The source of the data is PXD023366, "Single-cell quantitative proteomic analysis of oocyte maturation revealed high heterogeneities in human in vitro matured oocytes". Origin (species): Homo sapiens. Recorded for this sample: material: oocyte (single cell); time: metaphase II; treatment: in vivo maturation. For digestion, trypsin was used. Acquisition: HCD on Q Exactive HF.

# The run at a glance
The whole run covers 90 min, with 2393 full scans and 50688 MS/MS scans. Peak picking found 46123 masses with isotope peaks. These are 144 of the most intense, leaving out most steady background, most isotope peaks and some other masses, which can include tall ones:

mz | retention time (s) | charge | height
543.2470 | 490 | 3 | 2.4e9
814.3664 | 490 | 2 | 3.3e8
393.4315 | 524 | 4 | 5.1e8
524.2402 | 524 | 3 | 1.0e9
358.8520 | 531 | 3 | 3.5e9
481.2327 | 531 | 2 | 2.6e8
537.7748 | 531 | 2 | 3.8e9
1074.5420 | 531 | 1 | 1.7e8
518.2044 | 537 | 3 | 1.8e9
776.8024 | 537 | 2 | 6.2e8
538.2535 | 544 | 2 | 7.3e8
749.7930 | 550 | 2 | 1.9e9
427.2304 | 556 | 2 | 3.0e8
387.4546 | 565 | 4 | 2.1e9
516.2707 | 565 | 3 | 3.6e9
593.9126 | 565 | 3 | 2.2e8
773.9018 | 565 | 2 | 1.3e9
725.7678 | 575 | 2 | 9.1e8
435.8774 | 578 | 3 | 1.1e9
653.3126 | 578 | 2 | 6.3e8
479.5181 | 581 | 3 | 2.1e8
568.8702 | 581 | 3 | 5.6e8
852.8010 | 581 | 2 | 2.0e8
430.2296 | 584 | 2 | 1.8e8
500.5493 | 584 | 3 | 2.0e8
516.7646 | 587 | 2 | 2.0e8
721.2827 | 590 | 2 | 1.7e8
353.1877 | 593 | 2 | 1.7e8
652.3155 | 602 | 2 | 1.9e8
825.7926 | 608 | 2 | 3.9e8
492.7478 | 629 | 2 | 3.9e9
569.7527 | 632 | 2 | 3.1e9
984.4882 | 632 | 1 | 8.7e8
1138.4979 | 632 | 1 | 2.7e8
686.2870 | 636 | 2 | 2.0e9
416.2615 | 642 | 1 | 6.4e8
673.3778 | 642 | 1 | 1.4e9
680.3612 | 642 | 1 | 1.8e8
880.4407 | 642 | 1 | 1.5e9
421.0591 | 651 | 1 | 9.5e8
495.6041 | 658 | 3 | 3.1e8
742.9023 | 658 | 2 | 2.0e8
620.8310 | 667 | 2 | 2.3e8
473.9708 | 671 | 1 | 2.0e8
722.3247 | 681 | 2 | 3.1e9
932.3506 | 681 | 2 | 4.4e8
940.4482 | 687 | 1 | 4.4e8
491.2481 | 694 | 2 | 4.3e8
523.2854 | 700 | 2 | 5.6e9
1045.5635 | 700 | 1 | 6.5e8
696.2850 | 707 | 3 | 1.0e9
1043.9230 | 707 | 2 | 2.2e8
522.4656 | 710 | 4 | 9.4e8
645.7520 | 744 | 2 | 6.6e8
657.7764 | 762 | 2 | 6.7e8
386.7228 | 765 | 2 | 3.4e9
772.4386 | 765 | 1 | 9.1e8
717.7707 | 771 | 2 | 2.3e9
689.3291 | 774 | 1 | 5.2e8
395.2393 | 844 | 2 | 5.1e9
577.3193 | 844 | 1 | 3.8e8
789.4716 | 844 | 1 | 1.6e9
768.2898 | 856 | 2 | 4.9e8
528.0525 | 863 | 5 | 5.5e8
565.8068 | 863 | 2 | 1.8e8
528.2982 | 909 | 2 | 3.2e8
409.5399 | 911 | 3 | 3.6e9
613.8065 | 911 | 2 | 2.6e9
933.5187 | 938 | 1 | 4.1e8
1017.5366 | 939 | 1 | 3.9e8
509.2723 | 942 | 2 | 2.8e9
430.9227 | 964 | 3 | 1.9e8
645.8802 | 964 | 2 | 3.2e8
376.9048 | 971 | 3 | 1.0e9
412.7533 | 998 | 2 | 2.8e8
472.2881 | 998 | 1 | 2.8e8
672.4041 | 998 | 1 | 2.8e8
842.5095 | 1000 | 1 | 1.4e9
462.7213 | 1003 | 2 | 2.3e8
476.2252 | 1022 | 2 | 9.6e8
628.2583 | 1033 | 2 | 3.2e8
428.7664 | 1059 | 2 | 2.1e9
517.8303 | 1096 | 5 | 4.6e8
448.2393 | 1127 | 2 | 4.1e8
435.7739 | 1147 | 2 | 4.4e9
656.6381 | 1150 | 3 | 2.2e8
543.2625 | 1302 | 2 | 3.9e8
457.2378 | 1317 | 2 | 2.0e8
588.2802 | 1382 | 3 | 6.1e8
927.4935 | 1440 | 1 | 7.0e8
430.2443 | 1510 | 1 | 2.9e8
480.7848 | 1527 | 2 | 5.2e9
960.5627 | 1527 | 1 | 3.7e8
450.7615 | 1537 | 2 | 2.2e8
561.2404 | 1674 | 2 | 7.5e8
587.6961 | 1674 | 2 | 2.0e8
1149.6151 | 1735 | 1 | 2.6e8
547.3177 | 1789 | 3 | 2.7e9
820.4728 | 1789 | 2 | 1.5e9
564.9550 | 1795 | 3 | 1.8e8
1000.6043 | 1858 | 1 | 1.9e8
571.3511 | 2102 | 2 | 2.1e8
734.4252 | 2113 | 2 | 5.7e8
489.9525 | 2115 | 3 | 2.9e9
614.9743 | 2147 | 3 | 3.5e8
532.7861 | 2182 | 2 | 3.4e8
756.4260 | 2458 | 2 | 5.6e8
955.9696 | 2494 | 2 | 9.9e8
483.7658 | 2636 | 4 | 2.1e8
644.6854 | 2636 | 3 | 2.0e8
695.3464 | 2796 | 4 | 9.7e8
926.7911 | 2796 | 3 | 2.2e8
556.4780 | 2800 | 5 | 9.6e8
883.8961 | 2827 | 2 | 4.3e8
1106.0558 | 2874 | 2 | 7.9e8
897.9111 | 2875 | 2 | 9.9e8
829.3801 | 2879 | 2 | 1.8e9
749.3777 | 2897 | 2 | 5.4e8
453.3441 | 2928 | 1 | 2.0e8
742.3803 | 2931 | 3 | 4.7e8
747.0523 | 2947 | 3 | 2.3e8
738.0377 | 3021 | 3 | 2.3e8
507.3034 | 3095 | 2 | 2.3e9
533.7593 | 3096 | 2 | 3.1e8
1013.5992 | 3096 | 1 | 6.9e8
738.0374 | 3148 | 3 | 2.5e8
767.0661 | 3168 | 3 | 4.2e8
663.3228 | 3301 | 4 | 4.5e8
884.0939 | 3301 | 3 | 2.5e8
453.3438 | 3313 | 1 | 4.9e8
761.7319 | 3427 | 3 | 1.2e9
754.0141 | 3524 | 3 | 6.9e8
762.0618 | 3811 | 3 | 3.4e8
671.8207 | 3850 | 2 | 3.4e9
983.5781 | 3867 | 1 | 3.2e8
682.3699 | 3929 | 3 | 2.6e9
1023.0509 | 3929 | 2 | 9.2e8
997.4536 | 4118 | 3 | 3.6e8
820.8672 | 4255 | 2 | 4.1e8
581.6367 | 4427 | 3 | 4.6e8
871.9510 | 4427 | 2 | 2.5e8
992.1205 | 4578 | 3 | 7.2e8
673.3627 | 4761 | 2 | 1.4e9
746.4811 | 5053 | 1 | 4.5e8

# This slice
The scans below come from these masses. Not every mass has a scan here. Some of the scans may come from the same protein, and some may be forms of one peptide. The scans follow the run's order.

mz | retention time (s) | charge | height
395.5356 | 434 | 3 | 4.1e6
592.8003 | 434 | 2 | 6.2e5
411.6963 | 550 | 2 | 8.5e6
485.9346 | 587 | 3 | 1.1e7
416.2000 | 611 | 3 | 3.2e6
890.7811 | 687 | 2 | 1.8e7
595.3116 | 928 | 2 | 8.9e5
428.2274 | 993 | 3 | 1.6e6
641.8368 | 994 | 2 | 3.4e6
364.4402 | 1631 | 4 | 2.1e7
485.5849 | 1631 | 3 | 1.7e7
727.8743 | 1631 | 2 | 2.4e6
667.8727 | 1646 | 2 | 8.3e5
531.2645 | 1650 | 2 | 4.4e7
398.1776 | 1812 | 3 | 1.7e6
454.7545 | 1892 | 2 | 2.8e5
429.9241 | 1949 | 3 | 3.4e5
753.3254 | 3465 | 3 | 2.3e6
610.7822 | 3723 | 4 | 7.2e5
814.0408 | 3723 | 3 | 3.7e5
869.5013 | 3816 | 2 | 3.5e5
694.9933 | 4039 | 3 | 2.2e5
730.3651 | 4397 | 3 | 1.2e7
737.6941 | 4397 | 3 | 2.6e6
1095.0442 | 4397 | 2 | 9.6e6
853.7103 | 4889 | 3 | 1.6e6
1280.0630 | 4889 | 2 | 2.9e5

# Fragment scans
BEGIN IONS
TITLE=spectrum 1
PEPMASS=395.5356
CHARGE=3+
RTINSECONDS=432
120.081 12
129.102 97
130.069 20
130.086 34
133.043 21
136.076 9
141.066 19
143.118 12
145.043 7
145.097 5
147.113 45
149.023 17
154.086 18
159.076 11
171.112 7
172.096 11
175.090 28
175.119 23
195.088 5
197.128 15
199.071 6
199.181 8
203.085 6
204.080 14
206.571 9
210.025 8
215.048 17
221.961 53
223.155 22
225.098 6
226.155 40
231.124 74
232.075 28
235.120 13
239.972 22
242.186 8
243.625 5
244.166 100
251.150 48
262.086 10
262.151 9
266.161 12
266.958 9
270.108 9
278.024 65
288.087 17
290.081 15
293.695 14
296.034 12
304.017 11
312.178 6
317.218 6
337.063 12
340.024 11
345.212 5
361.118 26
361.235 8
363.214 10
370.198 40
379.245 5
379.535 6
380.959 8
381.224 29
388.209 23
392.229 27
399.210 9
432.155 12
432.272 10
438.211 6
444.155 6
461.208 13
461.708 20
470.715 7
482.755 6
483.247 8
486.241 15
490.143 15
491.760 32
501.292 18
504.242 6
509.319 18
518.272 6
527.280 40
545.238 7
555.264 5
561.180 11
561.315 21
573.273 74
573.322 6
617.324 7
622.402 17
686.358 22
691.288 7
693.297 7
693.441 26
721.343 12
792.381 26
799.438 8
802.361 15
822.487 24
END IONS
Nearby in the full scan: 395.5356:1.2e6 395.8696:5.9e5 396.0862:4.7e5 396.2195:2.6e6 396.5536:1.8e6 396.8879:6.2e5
Proposed peptide: MAC[+57.0215]EALKHPK, 99%
What each peak is: y2 244.166, y1-H2O 129.102, y1 147.113, y9 2+ 527.280, y2-H2O 226.155, y1-NH3 130.086, y8 2+ 491.760, y3 381.224, a2 175.090, internal AC[+57.0215]E 361.118, y6 693.441, y7 822.487, C(cam) immonium 133.043, y4 509.319, y5 622.402, internal AC[+57.0215]EA 432.155, y3-H2O 363.214, y8-NH3 2+ 483.247, y8-H2O 2+ 482.755, b2 203.085, y9-H2O 2+ 518.272, internal LKH 379.245
Likely interfering peptide: HLHLISSHSR (3+), giving y1 175.119, b2 251.150, y2 262.151, b3 388.209, y3 399.210, y4 486.241, b4 501.292, y5 573.273, y6 686.358, y7 799.438

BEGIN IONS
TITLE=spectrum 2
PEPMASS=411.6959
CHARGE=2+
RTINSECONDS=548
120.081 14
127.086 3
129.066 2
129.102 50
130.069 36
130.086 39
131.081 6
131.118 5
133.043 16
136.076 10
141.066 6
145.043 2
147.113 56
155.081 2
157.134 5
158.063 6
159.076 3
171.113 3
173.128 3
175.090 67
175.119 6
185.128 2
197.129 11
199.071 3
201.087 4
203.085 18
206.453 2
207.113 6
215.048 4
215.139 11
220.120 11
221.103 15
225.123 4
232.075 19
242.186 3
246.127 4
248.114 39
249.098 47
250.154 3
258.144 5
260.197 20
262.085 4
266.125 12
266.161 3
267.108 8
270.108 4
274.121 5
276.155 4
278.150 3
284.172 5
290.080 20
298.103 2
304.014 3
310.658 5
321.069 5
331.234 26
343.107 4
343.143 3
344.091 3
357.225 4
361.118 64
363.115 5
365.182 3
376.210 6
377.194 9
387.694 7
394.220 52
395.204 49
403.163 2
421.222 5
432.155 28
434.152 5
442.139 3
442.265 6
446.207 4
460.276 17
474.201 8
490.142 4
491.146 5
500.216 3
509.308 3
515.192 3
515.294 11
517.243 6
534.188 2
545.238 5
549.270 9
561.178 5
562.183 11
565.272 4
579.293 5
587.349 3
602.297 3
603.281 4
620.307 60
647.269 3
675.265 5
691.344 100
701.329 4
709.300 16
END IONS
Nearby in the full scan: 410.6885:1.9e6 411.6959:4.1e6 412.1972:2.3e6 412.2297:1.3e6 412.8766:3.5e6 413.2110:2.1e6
Against scan 1, this peptide measures about 362.21 Da lighter. The peaks in common include that scan's b2 and y1. Shifted by that mass, divided by the ion's charge: that scan's y5 to 260.197 (y2 here), y6 to 331.234 (y3 here), y7 to 460.276 (y4 here), y8 2+ to 310.658 (y5 2+ here).
Proposed peptide: MAC[+57.0215]EALK, 99%
What each peak is: y6 691.344, a2 175.090, internal AC[+57.0215]E 361.118, y5 620.307, y1 147.113, y1-H2O 129.102, y1-NH3 130.086, internal AC[+57.0215]EA 432.155, y3 331.234, y2 260.197, b2 203.085, y4 460.276, C(cam) immonium 133.043, internal C[+57.0215]EAL 474.201, y4-H2O 442.265, y5 2+ 310.658, b3 363.115, internal AC[+57.0215]E-H2O 343.107, y5-NH3 603.281, y2-H2O 242.186, y5-H2O 602.297

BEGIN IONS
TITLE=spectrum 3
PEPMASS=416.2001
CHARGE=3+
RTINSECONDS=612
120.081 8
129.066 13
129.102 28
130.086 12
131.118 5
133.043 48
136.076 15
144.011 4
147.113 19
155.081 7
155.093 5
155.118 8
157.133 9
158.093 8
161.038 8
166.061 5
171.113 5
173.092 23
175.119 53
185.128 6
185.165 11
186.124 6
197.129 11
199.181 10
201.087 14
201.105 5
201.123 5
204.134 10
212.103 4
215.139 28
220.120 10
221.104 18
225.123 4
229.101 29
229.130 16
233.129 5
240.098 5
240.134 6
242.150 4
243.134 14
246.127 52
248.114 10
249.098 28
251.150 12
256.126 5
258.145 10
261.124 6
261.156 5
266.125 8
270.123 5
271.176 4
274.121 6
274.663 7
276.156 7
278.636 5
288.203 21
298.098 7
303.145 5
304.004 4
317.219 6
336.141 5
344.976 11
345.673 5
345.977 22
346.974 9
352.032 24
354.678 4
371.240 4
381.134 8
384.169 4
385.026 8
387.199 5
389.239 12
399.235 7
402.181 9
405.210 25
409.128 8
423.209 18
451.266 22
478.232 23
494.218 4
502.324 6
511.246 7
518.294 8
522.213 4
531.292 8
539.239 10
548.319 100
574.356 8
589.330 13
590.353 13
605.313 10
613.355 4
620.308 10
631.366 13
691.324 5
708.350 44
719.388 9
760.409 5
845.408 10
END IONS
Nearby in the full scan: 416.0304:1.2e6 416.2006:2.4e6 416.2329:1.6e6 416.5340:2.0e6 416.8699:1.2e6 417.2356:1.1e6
Proposed peptide: C[+57.0215]LQHC[+57.0215]PYLR, 99%
What each peak is: y4 548.319, y1 175.119, a2 246.127, a1 133.043, y5 708.350, y3 451.266, y2 288.203, y6 2+ 423.209, Y immonium 136.076, b4 539.239, y6 845.408, b3 402.181, y1-NH3 158.093, y4-NH3 531.292, y4 2+ 274.663, a4 511.246, b2 274.121, b4 2+ 270.123, y5-NH3 691.324, b4-NH3 522.213, y2-NH3 271.176, y5 2+ 354.678, b3-H2O 384.169

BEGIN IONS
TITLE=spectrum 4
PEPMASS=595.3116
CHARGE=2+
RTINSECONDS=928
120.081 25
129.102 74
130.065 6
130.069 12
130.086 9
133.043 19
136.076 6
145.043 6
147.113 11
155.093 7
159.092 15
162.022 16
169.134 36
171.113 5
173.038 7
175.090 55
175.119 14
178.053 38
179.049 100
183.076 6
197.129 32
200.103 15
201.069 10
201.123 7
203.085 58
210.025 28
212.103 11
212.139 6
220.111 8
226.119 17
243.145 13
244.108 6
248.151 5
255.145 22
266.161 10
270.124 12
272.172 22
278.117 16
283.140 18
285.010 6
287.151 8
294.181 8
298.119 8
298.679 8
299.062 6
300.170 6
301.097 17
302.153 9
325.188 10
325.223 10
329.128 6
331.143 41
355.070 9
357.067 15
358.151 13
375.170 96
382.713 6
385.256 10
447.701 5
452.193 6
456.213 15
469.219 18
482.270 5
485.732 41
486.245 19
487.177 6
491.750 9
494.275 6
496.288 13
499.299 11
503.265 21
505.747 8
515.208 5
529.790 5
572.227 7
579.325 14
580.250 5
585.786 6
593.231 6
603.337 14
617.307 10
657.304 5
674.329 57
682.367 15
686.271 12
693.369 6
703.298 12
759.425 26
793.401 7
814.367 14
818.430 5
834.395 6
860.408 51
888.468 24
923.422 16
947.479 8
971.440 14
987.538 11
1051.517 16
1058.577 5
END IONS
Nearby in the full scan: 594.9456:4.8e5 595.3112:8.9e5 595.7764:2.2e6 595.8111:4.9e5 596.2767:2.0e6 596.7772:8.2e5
Proposed peptide: MAVEGVWNRK, 99%
What each peak is: y1-H2O 129.102, b2 203.085, a2 175.090, y6 759.425, y7 888.468, W immonium 159.092, y4 603.337, y1 147.113, y8 987.538, y1-NH3 130.086, b3 302.153, y8 2+ 494.275, y9 1058.577, y9 2+ 529.790

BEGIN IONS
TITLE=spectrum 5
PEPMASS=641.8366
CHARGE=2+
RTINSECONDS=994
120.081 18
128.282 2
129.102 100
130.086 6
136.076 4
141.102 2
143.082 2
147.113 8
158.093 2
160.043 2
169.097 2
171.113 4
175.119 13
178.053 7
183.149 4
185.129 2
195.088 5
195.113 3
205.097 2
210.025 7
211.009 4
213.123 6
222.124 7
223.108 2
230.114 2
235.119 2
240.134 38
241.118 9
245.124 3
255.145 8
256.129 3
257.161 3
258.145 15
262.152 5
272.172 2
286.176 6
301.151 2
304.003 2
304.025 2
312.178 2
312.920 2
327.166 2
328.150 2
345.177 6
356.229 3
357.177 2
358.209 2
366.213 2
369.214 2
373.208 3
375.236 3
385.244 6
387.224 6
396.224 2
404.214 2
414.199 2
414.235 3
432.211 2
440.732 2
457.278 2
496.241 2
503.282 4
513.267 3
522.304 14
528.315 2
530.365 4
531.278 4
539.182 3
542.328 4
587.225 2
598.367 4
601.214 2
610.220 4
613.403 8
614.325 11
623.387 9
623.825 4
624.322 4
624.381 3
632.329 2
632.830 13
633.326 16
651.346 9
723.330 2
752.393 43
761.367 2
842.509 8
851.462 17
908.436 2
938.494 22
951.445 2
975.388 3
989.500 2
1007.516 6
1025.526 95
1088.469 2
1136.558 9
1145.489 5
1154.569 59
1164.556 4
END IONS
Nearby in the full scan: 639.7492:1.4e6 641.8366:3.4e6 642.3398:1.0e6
Proposed peptide: KESSVTEFISR, 99%
What each peak is: y9 1025.526, y10 1154.569, y6 752.393, b2-H2O 240.134, y8 938.494, F immonium 120.081, y7 851.462, p-NH3 2+ 633.326, b2 258.145, y4 522.304, p-H2O 2+ 632.830, y1 175.119, y5 651.346, b2-NH3 241.118, y10-H2O 1136.558, b3 345.177, y9-H2O 1007.516, y2 262.152, b5 531.278, a5 503.282, y9 2+ 513.267, y3 375.236, y2-NH3 245.124, y1-NH3 158.093, a4 404.214, b8 908.436, b7 761.367, b3-NH3 328.150, y3-NH3 358.209, b6 632.329, b4 432.211, b3-H2O 327.166, b4-H2O 414.199

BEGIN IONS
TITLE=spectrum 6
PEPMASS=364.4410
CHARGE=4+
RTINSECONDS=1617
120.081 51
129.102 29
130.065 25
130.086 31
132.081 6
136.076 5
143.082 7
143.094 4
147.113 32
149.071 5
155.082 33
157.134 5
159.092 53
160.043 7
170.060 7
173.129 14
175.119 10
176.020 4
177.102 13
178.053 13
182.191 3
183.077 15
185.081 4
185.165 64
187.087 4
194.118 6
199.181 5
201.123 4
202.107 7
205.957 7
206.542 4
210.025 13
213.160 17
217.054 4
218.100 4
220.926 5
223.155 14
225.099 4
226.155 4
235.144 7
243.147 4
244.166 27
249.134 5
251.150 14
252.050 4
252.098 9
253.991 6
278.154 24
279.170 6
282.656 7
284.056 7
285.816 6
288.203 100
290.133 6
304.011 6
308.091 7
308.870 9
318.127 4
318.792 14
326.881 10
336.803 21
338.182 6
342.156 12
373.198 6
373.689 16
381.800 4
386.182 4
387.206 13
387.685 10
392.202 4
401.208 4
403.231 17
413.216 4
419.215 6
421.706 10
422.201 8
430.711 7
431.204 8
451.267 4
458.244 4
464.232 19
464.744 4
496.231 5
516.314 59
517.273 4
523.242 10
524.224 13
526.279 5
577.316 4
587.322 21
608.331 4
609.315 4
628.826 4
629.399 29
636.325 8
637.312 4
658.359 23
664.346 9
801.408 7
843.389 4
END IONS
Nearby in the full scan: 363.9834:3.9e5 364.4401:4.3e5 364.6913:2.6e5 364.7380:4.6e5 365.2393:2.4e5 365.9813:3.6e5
Proposed peptide: QAGFHIHSLWMK, 99%
What each peak is: W immonium 159.092, F immonium 120.081, y1 147.113, y1-NH3 130.086, y1-H2O 129.102, y2 278.154, y3 464.232, b2-NH3 183.077, internal SLW 387.206, b5-NH3 524.224, internal GFH 342.156, b7-NH3 2+ 387.685, b5-H2O 523.242, y5 664.346, b6-H2O 636.325, b8-NH3 2+ 431.204, y6 801.408, b8-H2O 2+ 430.711, y10 3+ 419.215, internal IHS 338.182, y8 2+ 526.279, y4 577.316, y6 2+ 401.208, b6-NH3 637.312, y6-H2O 2+ 392.202, y8-H2O 2+ 517.273, b4-H2O 386.182, internal IHSL 451.267

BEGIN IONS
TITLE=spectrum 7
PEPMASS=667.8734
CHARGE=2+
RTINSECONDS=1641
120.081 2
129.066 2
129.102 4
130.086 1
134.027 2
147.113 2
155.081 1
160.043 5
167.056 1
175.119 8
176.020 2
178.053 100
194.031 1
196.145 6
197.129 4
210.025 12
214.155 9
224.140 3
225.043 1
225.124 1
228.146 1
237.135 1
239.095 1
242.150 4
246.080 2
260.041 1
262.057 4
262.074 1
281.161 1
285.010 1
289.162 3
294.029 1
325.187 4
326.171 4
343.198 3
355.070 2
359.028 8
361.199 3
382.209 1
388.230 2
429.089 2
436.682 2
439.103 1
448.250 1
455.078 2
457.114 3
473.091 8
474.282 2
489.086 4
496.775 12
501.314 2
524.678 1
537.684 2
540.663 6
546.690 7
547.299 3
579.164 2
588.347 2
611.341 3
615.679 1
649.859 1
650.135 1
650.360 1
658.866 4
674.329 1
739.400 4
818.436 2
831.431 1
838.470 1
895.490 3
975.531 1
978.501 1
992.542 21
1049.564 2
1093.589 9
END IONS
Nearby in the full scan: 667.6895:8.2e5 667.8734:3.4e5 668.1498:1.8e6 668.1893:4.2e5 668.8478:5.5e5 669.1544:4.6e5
Proposed peptide: QITPGVQHLWR, 99%
What each peak is: y8 992.542, y8 2+ 496.775, y9 1093.589, a2 214.155, y1 175.119, y5 739.400, b2 242.150, b3-H2O 325.187, p-H2O 2+ 658.866, b3-NH3 326.171, b2-H2O 224.140, y4 611.341, y2 361.199, y7 895.490, y9 2+ 547.299, b3 343.198, y3 474.282, b2-NH3 225.124, y7 2+ 448.250, internal PGVQ 382.209, y6 838.470

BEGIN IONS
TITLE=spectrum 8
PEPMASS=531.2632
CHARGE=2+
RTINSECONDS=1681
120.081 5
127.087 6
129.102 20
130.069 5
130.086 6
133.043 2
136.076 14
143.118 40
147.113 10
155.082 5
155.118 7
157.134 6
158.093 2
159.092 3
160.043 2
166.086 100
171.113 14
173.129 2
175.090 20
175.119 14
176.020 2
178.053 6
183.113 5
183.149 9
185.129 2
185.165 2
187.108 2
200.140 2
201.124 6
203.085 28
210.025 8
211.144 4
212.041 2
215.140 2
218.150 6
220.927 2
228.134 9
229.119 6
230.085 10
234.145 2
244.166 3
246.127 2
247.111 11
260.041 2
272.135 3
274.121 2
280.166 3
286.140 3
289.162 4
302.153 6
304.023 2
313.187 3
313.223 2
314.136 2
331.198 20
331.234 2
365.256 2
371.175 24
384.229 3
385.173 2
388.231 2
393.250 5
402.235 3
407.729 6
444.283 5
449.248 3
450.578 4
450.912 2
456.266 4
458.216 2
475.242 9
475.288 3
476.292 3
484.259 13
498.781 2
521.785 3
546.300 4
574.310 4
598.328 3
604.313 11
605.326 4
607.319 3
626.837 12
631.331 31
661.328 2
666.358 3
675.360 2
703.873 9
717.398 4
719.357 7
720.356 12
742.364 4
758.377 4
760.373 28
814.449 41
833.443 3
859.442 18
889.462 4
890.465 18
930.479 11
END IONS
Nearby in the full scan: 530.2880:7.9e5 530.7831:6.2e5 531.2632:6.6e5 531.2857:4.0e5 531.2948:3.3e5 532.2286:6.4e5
Relative to scan 4, this peptide measures about 128.10 Da lighter. Shared peaks include scan 4's b2 and b3. Moved by the same mass: scan 4's y4 to 475.242 (y3 here), y6 to 631.331 (y5 here), y7 to 760.373 (y6 here), y8 to 859.442 (y7 here), y9 to 930.479 (y8 here).
Proposed peptide: MAVEGVWNR, 99%
What each peak is: y5 631.331, b2 203.085, y6 760.373, a2 175.090, y7 859.442, y1 175.119, y8 930.479, y3 475.242, b3 302.153, y4 574.310, y6-H2O 742.364, y2 289.162, internal VEG 286.140, y2-NH3 272.135, W immonium 159.092, y1-NH3 158.093, y3-NH3 458.216

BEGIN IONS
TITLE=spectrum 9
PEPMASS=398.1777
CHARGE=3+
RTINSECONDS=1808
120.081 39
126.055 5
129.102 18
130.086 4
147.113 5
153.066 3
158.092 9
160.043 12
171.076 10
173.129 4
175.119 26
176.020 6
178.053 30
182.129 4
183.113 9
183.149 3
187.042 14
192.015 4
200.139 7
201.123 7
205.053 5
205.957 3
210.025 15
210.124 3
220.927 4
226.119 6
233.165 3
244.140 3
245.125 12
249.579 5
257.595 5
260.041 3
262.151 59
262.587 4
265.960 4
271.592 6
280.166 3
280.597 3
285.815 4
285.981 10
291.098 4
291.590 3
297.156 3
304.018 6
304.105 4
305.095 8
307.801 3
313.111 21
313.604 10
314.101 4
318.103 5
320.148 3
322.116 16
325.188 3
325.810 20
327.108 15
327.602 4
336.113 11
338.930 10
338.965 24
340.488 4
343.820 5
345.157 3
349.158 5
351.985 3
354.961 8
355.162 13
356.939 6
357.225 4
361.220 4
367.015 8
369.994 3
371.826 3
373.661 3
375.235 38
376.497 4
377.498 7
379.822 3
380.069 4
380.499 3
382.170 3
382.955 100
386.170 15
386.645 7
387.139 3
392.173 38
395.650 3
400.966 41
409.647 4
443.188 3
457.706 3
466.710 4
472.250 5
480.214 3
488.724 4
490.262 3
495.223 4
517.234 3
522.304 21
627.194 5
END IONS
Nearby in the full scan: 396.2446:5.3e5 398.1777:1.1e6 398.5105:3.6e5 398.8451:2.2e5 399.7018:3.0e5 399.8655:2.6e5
Against scan 5, this peptide measures about 90.15 Da lighter. Recurring here: that scan's y1, y2, y3 and y4.
Proposed peptide: ESSVTEFISR, carrying a calcium ion in place of two protons (+37.947 Da) at an undetermined site, 90%
What each peak is: y2 262.151, F immonium 120.081, y3 375.235, p-H2O 3+ 392.173, y1 175.119, y4 522.304, y9 3+ 355.162, y2-NH3 245.125, y1-NH3 158.092, y8 2+ 488.724, y3-H2O 357.225, y2-H2O 244.140, y8-NH3 2+ 480.214

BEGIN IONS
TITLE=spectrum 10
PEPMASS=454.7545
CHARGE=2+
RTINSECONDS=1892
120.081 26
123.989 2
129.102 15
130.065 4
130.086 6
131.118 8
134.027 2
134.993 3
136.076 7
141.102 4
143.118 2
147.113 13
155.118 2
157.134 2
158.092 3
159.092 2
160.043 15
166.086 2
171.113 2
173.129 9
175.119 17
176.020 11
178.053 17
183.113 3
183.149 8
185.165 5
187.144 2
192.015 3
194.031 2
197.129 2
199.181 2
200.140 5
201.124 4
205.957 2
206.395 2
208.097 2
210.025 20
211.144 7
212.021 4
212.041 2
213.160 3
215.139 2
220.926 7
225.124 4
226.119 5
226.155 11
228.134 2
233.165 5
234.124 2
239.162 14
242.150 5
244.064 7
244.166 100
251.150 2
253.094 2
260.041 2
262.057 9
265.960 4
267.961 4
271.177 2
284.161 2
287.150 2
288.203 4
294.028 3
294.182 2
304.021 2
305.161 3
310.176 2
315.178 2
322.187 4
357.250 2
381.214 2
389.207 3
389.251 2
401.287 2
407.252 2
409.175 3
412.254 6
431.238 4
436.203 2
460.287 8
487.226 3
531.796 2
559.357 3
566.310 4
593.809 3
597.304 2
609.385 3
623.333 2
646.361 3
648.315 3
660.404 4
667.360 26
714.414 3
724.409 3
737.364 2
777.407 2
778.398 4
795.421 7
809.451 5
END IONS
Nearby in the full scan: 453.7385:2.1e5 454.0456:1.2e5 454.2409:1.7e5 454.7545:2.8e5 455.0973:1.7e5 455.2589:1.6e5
Proposed peptide: IQTLMFR, 98%
What each peak is: F immonium 120.081, y5 667.360, y1 175.119, y6 795.421, b2 242.150, b2-NH3 225.124, y6-NH3 778.398, y4 566.310, y2 322.187, y6-H2O 2+ 389.207, y2-NH3 305.161, y1-NH3 158.092, y6-H2O 777.407, y3-NH3 436.203

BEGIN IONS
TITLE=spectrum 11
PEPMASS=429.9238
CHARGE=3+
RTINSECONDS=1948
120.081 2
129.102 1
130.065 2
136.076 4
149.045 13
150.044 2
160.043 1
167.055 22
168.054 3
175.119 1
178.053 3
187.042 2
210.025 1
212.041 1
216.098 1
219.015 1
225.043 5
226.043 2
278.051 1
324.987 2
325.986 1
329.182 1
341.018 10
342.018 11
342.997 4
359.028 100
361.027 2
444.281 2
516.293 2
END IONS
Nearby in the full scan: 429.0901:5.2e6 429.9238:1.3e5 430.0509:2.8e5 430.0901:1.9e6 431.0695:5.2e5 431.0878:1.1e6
Proposed peptide: ISQILTTSPSLK, 60%
What each peak is: y4 444.281, y1-H2O 129.102, b3 329.182

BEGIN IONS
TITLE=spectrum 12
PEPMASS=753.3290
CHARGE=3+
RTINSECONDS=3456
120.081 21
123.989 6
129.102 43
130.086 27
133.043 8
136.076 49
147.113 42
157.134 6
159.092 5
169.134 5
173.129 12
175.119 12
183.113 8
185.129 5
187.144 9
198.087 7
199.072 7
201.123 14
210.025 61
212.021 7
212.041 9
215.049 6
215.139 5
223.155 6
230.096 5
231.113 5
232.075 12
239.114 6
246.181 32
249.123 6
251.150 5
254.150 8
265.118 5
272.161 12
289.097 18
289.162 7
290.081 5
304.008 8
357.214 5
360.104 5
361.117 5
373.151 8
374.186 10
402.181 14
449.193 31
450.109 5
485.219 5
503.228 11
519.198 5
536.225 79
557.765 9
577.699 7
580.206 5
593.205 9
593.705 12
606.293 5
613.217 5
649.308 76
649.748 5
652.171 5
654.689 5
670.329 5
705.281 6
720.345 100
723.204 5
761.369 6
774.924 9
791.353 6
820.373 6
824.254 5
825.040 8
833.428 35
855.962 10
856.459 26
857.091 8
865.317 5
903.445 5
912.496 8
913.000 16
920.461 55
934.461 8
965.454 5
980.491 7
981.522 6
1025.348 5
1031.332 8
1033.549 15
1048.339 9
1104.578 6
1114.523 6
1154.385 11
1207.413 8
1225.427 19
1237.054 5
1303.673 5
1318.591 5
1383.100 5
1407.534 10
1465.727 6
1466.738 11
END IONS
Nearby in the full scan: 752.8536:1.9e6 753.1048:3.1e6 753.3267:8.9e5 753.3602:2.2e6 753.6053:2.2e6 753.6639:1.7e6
Proposed peptide: AC[+57.0215]GLTSDC[+57.0215]C[+57.0215]EALSLALSC[+57.0215]NR, 99%
What each peak is: y6 720.345, y4 536.225, y5 649.308, y8 920.461, y7 833.428, y3 449.193, b11 1225.427, b3 289.097, y9 1033.549, internal LS 201.123, b4 402.181, y1 175.119, internal GLT 272.161, internal LS-CO 173.129, b2 232.075, b10 1154.385, b5 503.228, b13-H2O 1407.534, a4 374.186, internal LT-CO 187.144, C(cam) immonium 133.043, internal GLT-H2O 254.150, b11-H2O 1207.413, internal LS-H2O 183.113, y2 289.162, internal AL-CO 157.134, y10 1104.578, b7 705.281, internal AL 185.129, internal LT 215.139, y4-NH3 519.198, internal C[+57.0215]EA 361.117, b8 865.317, b9 1025.348, b5-H2O 485.219, internal C[+57.0215]C[+57.0215]E 450.109, internal C[+57.0215]E 290.081

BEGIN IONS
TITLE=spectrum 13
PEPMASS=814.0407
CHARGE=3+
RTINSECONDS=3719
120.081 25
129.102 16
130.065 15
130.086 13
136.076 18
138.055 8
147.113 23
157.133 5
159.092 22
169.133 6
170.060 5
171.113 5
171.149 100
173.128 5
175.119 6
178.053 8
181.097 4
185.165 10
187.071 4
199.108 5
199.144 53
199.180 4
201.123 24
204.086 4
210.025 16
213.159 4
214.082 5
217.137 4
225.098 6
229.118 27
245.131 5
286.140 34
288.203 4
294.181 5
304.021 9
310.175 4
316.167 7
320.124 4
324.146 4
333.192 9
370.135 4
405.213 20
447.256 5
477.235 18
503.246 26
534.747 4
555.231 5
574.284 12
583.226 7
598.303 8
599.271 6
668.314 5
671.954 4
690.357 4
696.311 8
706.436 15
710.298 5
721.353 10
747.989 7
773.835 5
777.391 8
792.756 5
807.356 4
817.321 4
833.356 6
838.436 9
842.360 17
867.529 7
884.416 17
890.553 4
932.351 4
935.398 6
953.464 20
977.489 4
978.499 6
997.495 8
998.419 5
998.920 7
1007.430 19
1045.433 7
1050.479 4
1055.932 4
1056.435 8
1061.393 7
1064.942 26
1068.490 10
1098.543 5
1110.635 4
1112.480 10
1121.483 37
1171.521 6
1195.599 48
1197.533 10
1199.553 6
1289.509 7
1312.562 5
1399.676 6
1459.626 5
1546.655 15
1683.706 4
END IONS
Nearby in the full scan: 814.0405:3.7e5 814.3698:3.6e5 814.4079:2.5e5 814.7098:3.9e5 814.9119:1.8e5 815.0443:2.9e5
Proposed peptide: VVIDGSWHSFDEDDRYWWK, 99%
What each peak is: a2 171.149, b2 199.144, y17 2+ 1121.483, internal IDG 286.140, internal ID 229.118, y16 2+ 1064.942, F immonium 120.081, internal ID-CO 201.123, y1 147.113, W immonium 159.092, y6 953.464, y15 2+ 1007.430, y6 2+ 477.235, Y immonium 136.076, y12 2+ 842.360, y1-H2O 129.102, y11 1546.655, y1-NH3 130.086, y8 1197.533, internal VI-CO 185.165, y7 1068.490, y17-H2O 2+ 1112.480, y2 333.192, y5 838.436, y16-NH3 2+ 1056.435, y17 3+ 747.989, y2-NH3 316.167, y15-NH3 2+ 998.920, y8 2+ 599.271, internal HS 225.098, y13 2+ 935.398, y12-H2O 2+ 833.356, y11 2+ 773.835, y16 3+ 710.298, y10 1459.626, y9 1312.562, y15-H2O 2+ 998.419, y16-H2O 2+ 1055.932, y12 1683.706, internal WH 324.146, y7 2+ 534.747, internal VI 213.159, y7-H2O 1050.479

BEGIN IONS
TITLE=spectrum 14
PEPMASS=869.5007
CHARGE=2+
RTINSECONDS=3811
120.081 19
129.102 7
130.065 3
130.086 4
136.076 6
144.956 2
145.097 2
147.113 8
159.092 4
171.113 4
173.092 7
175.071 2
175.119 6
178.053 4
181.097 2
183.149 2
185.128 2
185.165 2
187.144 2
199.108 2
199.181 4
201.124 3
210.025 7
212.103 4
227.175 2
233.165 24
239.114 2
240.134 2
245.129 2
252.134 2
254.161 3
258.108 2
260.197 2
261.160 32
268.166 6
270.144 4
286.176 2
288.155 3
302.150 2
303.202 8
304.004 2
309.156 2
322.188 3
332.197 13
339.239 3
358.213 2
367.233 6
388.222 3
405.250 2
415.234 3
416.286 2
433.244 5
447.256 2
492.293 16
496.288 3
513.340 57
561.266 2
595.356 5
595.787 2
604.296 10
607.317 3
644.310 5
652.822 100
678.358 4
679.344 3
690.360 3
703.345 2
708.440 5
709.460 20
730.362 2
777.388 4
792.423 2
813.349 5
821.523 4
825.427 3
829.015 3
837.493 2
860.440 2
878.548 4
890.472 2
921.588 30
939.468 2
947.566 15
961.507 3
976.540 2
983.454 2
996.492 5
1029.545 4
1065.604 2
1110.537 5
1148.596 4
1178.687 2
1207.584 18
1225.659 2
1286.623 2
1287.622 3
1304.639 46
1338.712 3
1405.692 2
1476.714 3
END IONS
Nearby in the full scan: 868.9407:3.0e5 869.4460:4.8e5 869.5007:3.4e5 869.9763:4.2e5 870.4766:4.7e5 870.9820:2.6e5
Proposed peptide: RPLEVLLGC[+47.9847]PVPLGVK, 90%
What each peak is: y5 513.340, y7 709.460, y1 147.113, y3 303.202, y1-H2O 129.102, b6 708.440, b5 595.356, y1-NH3 130.086, b8 878.548, b7 821.523, b9 1029.545, b2 254.161, b4 496.288, y4 416.286, y3-NH3 286.176, b11 1225.659

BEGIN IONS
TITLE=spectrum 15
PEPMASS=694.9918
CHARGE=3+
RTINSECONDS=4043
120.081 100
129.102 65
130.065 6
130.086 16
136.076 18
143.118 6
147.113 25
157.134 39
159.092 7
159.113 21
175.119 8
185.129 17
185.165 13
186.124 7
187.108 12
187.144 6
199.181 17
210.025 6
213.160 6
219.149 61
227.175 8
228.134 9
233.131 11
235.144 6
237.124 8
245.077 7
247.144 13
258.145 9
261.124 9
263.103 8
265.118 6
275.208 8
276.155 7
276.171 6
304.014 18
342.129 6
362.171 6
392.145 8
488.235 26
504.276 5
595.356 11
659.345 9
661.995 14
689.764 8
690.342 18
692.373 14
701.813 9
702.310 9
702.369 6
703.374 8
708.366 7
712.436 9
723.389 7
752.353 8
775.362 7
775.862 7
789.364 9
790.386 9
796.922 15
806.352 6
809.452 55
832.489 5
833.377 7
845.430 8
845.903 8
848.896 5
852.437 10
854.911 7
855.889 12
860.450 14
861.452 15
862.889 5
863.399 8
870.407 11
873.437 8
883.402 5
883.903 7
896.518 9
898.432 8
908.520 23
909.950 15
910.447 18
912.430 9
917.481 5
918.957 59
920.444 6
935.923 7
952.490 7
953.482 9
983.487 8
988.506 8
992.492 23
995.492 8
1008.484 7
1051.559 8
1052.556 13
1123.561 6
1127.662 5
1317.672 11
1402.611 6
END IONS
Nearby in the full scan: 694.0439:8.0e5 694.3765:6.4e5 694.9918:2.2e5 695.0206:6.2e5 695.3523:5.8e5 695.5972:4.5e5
Proposed peptide: SVFDGDDLM[+15.9949]VQGLGESELR, 90%
What each peak is: F immonium 120.081, a2 159.113, y6 690.342, y8 isotope 861.452, y8 860.450, b2 187.108, y1 175.119, y9 988.506, y4 504.276
Likely interfering peptide: LVRPEVDVMC[+57.0215]TAFHDNEETFLKK (4+), giving y1 147.113, b2 213.160, y2 275.208, b5 595.356, b7 809.452, b8 908.520, y9 1123.561

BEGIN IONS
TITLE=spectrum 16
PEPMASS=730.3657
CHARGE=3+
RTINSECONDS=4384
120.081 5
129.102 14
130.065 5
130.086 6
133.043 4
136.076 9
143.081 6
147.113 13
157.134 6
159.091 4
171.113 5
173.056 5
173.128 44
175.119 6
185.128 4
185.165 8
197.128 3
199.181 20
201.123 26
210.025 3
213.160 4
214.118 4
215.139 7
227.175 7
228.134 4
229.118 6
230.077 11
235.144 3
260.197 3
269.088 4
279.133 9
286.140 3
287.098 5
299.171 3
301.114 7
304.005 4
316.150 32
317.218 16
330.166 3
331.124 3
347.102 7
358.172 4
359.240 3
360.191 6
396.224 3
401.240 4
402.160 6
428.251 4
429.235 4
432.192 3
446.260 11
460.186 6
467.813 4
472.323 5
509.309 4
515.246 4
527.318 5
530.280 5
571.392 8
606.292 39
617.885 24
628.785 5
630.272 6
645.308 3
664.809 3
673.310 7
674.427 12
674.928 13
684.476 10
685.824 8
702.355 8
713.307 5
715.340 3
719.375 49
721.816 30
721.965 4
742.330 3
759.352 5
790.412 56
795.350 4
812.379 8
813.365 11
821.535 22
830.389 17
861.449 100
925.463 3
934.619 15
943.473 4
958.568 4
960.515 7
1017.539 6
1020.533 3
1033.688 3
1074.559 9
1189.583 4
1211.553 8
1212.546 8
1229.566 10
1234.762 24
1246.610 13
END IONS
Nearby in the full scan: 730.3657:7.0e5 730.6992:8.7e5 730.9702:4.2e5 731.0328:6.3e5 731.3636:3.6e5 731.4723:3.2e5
Proposed peptide: SLDLTDNALGDGGVAALC[+57.0215]EGLK, 99%
What each peak is: y8 861.449, y7 790.412, y6 719.375, a2 173.128, y5 606.292, b3 316.150, b2 201.123, b8 830.389, y3 317.218, y1-H2O 129.102, y1 147.113, y13 1246.610, y4 446.260, b8-NH3 813.365, internal DN 230.077, b13 1229.566, y11 1074.559, y6-NH3 702.355, b13-NH3 1212.546, b13-H2O 1211.553, b8-H2O 812.379, internal C[+57.0215]EG 347.102, y9 960.515, internal DNA 301.114, internal LT 215.139, internal TDNA 402.160, internal AL-CO 157.134, y1-NH3 130.086, internal AA 143.081, internal LC[+57.0215]EG 460.186, internal LD 229.118, y6 2+ 360.191, y10 1017.539, internal GDGG 287.098, internal LG 171.113, internal GD 173.056, b5 530.280, b7 759.352, internal GGV 214.118, b9 943.473, y4-H2O 428.251, internal AL 185.128, a4 401.240, y12 1189.583, b4 429.235, internal GVA 228.134, C(cam) immonium 133.043, b6 645.308, internal TDN 331.124, y2 260.197, internal LT-H2O 197.128, b7-NH3 742.330, internal DLT 330.166, b9-H2O 925.463, internal LGD 286.140, internal NAL 299.171

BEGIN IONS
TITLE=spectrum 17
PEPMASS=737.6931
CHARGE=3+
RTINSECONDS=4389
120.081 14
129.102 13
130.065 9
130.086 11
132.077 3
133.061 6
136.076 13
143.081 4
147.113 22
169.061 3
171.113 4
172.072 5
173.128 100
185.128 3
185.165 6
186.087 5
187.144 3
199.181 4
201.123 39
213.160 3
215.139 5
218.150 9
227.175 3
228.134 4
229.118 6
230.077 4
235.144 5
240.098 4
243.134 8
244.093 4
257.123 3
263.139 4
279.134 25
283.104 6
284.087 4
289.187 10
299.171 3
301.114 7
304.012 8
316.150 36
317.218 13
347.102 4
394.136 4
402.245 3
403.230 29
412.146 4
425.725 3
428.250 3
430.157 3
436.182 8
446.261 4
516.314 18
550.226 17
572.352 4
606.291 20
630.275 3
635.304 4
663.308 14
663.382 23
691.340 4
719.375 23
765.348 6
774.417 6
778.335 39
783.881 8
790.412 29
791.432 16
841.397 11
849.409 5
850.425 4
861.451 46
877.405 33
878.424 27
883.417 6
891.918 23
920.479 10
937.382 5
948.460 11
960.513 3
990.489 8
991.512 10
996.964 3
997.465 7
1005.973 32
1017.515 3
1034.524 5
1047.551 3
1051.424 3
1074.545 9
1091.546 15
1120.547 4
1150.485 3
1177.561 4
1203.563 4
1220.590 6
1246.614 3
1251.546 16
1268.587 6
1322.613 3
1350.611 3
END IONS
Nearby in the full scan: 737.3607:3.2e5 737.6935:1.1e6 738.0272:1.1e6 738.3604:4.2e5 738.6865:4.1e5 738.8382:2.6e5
Against scan 16, the neutral mass is about 21.98 Da heavier. Recurring here: that scan's y1, y3, y4, y5, y6, y7, y8 and y9. Moved by the same mass: that scan's b13 to 1251.546, y13 to 1268.587.
Proposed peptide: SLDLTDNALGDGGVAALC[+57.0215]EGLK with a sodium ion in place of a proton (+21.982 Da); the site is not settled, 90%
What each peak is: a2 173.128, y8 861.451, b2 201.123, b3 316.150, y20 2+ 1005.973, y7 790.412, y18 2+ 891.918, y6 719.375, y1 147.113, y5 606.291, b13 1251.546, y3 317.218, y1-H2O 129.102, y19 2+ 948.460, y17 2+ 841.397, y1-NH3 130.086, y16 2+ 783.881, internal DNA 301.114, y20-NH3 2+ 997.465, y13 1268.587, internal LD 229.118, internal NA 186.087, internal LT 215.139, internal AA 143.081, y4 446.261, internal DN 230.077, internal C[+57.0215]EG 347.102, internal GVA 228.134, y14 2+ 691.340, internal LG 171.113, y20-H2O 2+ 996.964, a14 1322.613, internal NAL 299.171, y4-H2O 428.250, internal LT-CO 187.144, b14 1350.611, y9 960.513, internal AL 185.128

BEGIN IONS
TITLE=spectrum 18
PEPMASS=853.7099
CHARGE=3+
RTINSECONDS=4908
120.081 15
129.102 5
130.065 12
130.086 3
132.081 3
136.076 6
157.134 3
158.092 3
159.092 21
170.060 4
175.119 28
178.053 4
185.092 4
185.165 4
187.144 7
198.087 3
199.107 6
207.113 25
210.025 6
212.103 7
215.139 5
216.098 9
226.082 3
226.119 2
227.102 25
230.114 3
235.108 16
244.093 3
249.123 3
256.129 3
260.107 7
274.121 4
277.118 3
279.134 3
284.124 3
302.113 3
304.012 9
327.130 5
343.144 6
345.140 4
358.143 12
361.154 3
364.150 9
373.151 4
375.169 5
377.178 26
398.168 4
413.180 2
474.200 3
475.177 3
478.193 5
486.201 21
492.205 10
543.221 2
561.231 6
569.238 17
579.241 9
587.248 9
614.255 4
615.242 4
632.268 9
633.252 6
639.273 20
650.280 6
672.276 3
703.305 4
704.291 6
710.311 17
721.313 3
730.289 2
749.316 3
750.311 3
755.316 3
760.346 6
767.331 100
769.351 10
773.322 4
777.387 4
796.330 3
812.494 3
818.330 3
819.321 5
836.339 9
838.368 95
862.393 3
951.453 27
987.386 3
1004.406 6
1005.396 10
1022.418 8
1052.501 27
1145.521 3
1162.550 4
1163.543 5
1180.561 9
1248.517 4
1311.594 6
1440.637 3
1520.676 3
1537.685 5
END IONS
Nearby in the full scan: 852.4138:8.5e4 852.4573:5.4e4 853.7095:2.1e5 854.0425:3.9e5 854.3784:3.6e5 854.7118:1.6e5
Proposed peptide: SFENTAADWPEMQTLAGAFDSDR, 99%
What each peak is: y7 767.331, y8 838.368, y1 175.119, y9 951.453, y10 1052.501, y3 377.178, a2 207.113, internal PE 227.102, internal PEMQ 486.201, W immonium 159.092, y5 639.273, y6 710.311, b2 235.108, F immonium 120.081, internal PEM 358.143, y14 2+ 769.351, y4 492.205, b9-NH3 1005.396, y11 1180.561, b6-H2O 632.268, internal NT 216.098, b5 579.241, b3 364.150, internal PEMQT 587.248, b8 836.339, b9 1022.418, internal TL-CO 187.144, internal QT-H2O 212.103, internal MQ 260.107, internal PE-CO 199.107, b9-H2O 1004.406, y14-H2O 2+ 760.346, b6-NH3 633.252, b6 650.280, internal MQT-H2O 343.144, y12 1311.594, b7-NH3 704.291, b5-H2O 561.231, y11-NH3 1163.543, internal TL 215.139, b4 478.193, y14 1537.685, b8-NH3 819.321, internal ENT-H2O 327.130, internal ENT 345.140, y11-H2O 1162.550, b7-H2O 703.305, internal DW-CO 274.121, b11 1248.517, internal ADW 373.151, b8-H2O 818.330, y14-NH3 1520.676, internal QT 230.114, internal FE 277.118, internal NT-H2O 198.087, y1-NH3 158.092, y13 1440.637, internal EN 244.093, y7-NH3 750.311, y15 2+ 862.393, y4-NH3 475.177, internal MQT 361.154, internal EN-H2O 226.082, y7-H2O 749.316, internal FE-CO 249.123, b7 721.313, internal DW 302.113, internal WPE 413.180

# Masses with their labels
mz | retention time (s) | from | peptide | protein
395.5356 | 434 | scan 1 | MAC[+57.0215]EALKHPK | NLRP5
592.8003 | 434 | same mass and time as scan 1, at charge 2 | MAC[+57.0215]EALKHPK | NLRP5
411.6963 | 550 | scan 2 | MAC[+57.0215]EALK | NLRP5
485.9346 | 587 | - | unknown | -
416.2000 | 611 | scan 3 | C[+57.0215]LQHC[+57.0215]PYLR | NLRP5
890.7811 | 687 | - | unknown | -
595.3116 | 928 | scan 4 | MAVEGVWNRK | NLRP5
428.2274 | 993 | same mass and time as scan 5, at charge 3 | KESSVTEFISR | NLRP5
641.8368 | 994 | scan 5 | KESSVTEFISR | NLRP5
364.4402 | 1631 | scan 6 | QAGFHIHSLWMK | NLRP5
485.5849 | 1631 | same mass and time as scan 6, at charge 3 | QAGFHIHSLWMK | NLRP5
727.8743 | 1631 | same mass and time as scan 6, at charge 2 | QAGFHIHSLWMK | NLRP5
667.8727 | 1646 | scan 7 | QITPGVQHLWR | NLRP5
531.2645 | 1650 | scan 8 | MAVEGVWNR | NLRP5
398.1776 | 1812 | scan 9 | ESSVTEFISR plus a calcium ion in place of two protons (+37.947 Da), site not determined | NLRP5
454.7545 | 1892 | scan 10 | IQTLMFR | NLRP5
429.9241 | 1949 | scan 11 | ISQILTTSPSLK (uncertain) | NLRP5, if the peptide is right
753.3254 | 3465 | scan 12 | AC[+57.0215]GLTSDC[+57.0215]C[+57.0215]EALSLALSC[+57.0215]NR | NLRP5
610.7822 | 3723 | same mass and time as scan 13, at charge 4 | VVIDGSWHSFDEDDRYWWK | NLRP5
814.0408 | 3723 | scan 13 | VVIDGSWHSFDEDDRYWWK | NLRP5
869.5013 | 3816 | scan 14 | RPLEVLLGC[+47.9847]PVPLGVK | NLRP5
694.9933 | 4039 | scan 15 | SVFDGDDLM[+15.9949]VQGLGESELR | NLRP5
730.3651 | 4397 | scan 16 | SLDLTDNALGDGGVAALC[+57.0215]EGLK | NLRP5
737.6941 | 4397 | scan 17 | SLDLTDNALGDGGVAALC[+57.0215]EGLK with a sodium ion in place of a proton (+21.982 Da) (unlocalised) | NLRP5
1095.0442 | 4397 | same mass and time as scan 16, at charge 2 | SLDLTDNALGDGGVAALC[+57.0215]EGLK | NLRP5
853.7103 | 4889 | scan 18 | SFENTAADWPEMQTLAGAFDSDR | NLRP5
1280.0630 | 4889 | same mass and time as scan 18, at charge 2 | SFENTAADWPEMQTLAGAFDSDR | NLRP5

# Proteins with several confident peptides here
- Scans 1, 2, 3, 4, 5, 6, 7, 8, 9, 10, 12, 13, 14, 15, 16, 17 and 18: 16 peptides of NACHT, LRR and PYD domains-containing protein 5 (NLRP5, P59047). These scans cover residues 252-274, 328-338, 534-562, 623-634, 647-662, 726-734, 812-818, 821-831, 856-865, 1069-1090, 1103-1122 and 1181-1199 of its 1200 residues. Scan 11 may belong here too.